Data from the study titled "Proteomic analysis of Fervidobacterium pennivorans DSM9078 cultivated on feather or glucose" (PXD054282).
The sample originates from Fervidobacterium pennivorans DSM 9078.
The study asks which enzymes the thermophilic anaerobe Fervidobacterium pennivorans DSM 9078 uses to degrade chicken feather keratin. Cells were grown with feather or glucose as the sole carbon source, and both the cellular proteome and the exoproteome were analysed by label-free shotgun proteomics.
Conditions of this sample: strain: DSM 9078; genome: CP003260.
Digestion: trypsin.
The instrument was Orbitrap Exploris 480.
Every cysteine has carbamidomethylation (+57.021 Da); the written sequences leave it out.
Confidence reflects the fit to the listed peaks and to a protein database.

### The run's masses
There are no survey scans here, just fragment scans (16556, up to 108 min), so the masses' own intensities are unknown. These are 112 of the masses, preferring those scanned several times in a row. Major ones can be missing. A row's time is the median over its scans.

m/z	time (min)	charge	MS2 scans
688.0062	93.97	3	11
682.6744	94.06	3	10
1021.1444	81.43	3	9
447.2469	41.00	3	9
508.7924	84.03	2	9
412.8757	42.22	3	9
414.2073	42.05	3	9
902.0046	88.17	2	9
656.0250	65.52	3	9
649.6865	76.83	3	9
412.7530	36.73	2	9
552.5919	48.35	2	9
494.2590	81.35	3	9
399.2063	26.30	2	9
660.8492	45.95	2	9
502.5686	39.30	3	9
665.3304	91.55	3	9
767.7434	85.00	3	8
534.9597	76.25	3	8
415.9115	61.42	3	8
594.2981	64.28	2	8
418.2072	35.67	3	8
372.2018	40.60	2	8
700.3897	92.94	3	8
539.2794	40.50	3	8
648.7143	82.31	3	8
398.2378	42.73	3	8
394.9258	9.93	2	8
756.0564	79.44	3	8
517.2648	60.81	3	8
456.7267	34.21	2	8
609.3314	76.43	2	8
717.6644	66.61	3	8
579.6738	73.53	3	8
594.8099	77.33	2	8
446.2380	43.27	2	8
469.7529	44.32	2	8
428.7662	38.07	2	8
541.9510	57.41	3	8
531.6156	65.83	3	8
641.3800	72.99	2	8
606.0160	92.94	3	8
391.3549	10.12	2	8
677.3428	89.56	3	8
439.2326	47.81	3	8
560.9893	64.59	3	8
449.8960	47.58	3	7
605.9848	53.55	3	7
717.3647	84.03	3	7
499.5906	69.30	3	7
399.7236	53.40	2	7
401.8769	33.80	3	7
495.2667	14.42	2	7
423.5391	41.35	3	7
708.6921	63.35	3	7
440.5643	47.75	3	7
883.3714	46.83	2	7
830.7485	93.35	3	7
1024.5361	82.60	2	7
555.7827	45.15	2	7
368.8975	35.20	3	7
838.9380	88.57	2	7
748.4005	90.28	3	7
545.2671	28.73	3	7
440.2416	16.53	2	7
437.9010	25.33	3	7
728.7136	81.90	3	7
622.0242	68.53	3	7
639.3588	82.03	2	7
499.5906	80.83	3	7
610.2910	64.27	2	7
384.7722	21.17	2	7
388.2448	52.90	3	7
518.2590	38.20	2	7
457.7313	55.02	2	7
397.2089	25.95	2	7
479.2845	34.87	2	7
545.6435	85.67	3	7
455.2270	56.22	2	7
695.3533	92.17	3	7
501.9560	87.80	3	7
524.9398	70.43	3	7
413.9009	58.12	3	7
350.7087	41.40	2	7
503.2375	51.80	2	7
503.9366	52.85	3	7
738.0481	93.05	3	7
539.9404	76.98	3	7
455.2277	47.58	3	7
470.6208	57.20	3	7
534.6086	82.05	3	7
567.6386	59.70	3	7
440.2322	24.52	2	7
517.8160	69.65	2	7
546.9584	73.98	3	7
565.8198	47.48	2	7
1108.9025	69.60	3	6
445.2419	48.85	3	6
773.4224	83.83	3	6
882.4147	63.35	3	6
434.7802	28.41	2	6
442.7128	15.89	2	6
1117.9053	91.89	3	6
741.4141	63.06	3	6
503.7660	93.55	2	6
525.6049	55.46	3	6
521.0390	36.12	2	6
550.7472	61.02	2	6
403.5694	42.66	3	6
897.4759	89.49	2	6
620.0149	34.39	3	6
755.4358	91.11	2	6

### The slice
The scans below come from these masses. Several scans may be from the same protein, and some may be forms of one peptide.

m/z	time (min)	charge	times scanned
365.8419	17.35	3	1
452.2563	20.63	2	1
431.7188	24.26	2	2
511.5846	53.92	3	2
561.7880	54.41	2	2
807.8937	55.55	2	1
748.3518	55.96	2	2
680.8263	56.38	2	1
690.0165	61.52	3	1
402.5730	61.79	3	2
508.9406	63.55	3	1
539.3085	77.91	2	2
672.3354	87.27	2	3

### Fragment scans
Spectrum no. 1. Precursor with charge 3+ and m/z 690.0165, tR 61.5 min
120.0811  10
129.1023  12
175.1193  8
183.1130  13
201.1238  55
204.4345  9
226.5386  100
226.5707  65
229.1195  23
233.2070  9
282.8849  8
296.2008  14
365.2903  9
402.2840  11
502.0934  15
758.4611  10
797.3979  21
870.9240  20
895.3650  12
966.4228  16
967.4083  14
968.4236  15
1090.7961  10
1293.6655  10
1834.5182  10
Peptide candidates:
#1 DIVFGKDGDFSEENLVKR (0.90)
From: Methionine--tRNA ligase (metG, H9UC66)
Peak identities: 120.08 is imm F; 175.12 is y1; 201.12 is a2; 229.12 is b2; 402.28 is y3; 758.46 is y6; 797.40 is y14^2; 870.92 is y15^2; 1293.67 is y11

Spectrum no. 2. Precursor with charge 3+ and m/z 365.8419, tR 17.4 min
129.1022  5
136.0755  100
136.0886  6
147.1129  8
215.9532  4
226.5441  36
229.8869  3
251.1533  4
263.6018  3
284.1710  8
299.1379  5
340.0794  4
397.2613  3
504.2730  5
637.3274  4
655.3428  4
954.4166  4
Peptide candidates:
#1 YYNEEIHK (0.98)
From: Polyamine aminopropyltransferase (speE, H9UE58)
Peak identities: 129.10 is y1-18; 136.08 is imm Y; 147.11 is y1; 284.17 is y2; 299.14 is a2; 397.26 is y3; 637.33 is y5-18; 655.34 is y5

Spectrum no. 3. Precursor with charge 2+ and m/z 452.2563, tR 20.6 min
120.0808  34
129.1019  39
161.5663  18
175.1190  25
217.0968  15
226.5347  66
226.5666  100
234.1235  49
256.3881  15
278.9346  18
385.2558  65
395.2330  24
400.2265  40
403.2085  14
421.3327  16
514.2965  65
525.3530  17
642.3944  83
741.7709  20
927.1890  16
Peptide candidates:
#1 NFKEPLR (0.95)
From: Polyamine aminopropyltransferase (speE, H9UE58)
Peak identities: 120.08 is imm F; 175.12 is y1; 234.12 is a2; 385.26 is y3; 395.23 is y6^2; 514.30 is y4; 642.39 is y5

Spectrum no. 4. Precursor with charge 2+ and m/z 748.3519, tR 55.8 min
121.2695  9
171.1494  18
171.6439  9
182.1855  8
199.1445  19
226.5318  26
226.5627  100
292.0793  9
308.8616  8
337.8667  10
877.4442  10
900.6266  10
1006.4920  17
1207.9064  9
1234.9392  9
Peptide candidates:
#1 VVMCEIDEM[+15.9949]VVR (0.90)
From: Polyamine aminopropyltransferase (speE, H9UE58)
Peak identities: 171.15 is a2; 199.14 is b2; 877.44 is y7; 1006.49 is y8

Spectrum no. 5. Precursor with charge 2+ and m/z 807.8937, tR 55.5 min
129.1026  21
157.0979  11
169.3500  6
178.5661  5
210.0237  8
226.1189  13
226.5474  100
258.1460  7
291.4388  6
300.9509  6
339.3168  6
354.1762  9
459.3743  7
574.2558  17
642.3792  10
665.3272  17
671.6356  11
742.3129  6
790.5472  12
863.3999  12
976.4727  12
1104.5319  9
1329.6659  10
Peptide candidates:
#1 GVEPQQLCDELAQK (0.90)
From: Methionine--tRNA ligase (metG, H9UC66)
Peak identities: 129.10 is a2; 157.10 is b2; 258.15 is a3; 354.18 is internal PQQ; 665.33 is y11^2; 863.40 is y7; 976.47 is y8; 1104.53 is y9; 1329.67 is y11

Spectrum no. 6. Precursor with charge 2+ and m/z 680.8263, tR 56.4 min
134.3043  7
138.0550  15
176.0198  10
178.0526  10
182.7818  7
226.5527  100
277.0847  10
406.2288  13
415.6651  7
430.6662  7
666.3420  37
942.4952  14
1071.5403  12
Peptide candidates:
#1 AAM[+15.9949]EYLPYTASK (0.90)
From: Polyamine aminopropyltransferase (speE, H9UE58)
Peak identities: 406.23 is y4; 666.34 is y6; 942.50 is y8; 1071.54 is y9

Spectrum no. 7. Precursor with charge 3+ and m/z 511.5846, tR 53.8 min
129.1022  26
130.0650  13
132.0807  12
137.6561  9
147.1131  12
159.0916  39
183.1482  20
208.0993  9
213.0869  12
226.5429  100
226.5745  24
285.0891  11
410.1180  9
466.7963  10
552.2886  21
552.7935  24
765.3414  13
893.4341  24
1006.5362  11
Peptide candidates:
#1 AGWDPIKDYNPEK (0.90)
From: Polyamine aminopropyltransferase (speE, H9UE58)
Peak identities: 129.10 is y1-18; 147.11 is y1; 159.09 is imm W; 552.29 is y9^2; 552.79 is y9^2 M+1; 765.34 is y6; 893.43 is y7; 1006.54 is y8

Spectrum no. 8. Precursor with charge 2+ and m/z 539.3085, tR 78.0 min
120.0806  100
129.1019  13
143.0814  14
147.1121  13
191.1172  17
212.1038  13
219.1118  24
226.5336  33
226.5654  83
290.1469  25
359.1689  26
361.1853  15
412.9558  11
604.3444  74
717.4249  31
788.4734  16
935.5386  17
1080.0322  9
Peptide candidates:
#1 AAFALPNFVK (0.99)
From: Polyamine aminopropyltransferase (speE, H9UE58)
Peak identities: 120.08 is imm F; 129.10 is y1-18; 143.08 is b2; 147.11 is y1; 191.12 is internal AF-28; 212.10 is internal PN; 219.11 is internal AF; 290.15 is b3; 359.17 is internal PNF; 361.19 is b4; 604.34 is y5; 717.42 is y6; 788.47 is y7; 935.54 is y8

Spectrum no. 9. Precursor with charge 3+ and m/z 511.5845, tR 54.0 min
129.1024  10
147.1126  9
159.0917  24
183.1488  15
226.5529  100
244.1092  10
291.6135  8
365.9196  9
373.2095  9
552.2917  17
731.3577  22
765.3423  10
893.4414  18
Same precursor as scan 7 and at about the same time. Recurring here: that scan's y1, y6, y7 and y9^2.
Peptide candidates:
#1 AGWDPIKDYNPEK (0.99)
From: Polyamine aminopropyltransferase (speE, H9UE58)
Peak identities: 129.10 is y1-18; 147.11 is y1; 159.09 is imm W; 244.11 is internal GW; 373.21 is y3; 552.29 is y9^2; 731.36 is y12^2; 765.34 is y6; 893.44 is y7

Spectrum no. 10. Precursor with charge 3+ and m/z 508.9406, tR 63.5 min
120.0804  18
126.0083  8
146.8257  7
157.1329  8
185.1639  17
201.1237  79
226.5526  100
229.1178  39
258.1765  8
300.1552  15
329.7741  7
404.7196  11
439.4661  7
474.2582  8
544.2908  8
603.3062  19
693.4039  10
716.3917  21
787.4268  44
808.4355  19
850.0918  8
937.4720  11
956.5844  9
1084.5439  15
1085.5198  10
Peptide candidates:
#1 VELVFEDGSKFVR (0.90)
From: Polyamine aminopropyltransferase (speE, H9UE58)
Peak identities: 120.08 is imm F; 201.12 is a2; 229.12 is b2; 404.72 is y7^2; 693.40 is y6; 808.44 is y7; 937.47 is y8; 1084.54 is y9

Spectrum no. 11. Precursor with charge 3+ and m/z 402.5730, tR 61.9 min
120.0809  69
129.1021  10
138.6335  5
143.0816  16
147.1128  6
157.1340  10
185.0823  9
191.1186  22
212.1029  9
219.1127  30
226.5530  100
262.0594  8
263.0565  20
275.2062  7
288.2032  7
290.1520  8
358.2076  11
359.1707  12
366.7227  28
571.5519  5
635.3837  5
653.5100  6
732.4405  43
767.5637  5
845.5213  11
Compared with scan 8, the neutral mass is about 128.09 Da heavier. Shared peaks include that scan's b2, b3 and y1. Moved by the same mass: scan 8's y5 to 732.44 (y6 here), y6 to 845.52 (y7 here).
Peptide candidates:
#1 AAFALPNFVKK (0.99)
From: Polyamine aminopropyltransferase (speE, H9UE58)
Peak identities: 120.08 is imm F; 129.10 is y1-18; 143.08 is b2; 147.11 is y1; 191.12 is internal AF-28; 212.10 is internal PN; 219.11 is internal AF; 275.21 is y2; 290.15 is b3; 358.21 is y6-17^2; 359.17 is internal PNF; 366.72 is y6^2; 635.38 is y5; 732.44 is y6; 845.52 is y7

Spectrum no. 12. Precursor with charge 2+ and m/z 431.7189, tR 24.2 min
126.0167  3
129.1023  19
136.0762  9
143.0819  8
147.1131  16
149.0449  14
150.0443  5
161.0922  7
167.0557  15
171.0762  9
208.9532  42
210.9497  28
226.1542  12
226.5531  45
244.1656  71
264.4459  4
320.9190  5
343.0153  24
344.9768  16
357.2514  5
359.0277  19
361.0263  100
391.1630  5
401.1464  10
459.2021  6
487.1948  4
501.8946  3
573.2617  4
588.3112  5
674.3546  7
Peptide candidates: no reliable match

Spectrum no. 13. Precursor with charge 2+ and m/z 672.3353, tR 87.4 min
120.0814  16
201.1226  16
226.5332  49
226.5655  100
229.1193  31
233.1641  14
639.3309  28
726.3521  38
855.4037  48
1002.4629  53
Peptide candidates:
#1 IDIFESPFYGR (0.99)
From: Polyamine aminopropyltransferase (speE, H9UE58)
Peak identities: 120.08 is imm F; 201.12 is a2; 229.12 is b2; 639.33 is y5; 726.35 is y6; 855.40 is y7; 1002.46 is y8

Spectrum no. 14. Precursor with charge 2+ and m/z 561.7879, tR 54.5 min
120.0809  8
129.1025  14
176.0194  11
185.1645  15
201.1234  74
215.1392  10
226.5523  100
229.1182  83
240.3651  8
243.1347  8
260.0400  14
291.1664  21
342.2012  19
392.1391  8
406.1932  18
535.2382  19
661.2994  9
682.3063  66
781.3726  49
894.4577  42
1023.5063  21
Compared with scan 10, the neutral mass is about 402.24 Da lighter. Shared peaks include scan 10's b2. Moved by the same mass: scan 10's y6 to 291.17 (y3 here), y7 to 406.19 (y4 here), y8 to 535.24 (y5 here), y9 to 682.31 (y6 here).
Peptide candidates:
#1 VELVFEDGSK (0.99)
From: Polyamine aminopropyltransferase (speE, H9UE58)
Peak identities: 120.08 is imm F; 129.10 is y1-18; 201.12 is a2; 215.14 is internal EL-28; 229.12 is b2; 243.13 is internal EL; 291.17 is y3; 342.20 is b3; 406.19 is y4; 535.24 is y5; 682.31 is y6; 781.37 is y7; 894.46 is y8; 1023.51 is y9

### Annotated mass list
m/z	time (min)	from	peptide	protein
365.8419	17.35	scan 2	YYNEEIHK	speE
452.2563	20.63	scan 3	NFKEPLR	speE
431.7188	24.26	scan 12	unassigned	-
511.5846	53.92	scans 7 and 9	AGWDPIKDYNPEK	speE
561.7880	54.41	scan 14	VELVFEDGSK	speE
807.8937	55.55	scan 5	GVEPQQLCDELAQK	metG
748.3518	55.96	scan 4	VVMCEIDEM[+15.9949]VVR	speE
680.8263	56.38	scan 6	AAM[+15.9949]EYLPYTASK	speE
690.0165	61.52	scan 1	DIVFGKDGDFSEENLVKR	metG
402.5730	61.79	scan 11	AAFALPNFVKK	speE
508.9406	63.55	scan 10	VELVFEDGSKFVR	speE
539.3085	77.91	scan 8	AAFALPNFVK	speE
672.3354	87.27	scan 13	IDIFESPFYGR	speE

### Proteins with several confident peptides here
- Scans 1 and 5: 2 peptides of Methionine--tRNA ligase (metG, H9UC66). These scans cover residues 63-76 and 329-346 of its 653 residues.
- Scans 2, 3, 4, 6, 7, 8, 9, 10, 11, 13 and 14: 10 peptides of Polyamine aminopropyltransferase (speE, H9UE58). These scans cover residues 43-53, 112-135, 141-153, 247-259 and 262-287 of its 292 residues.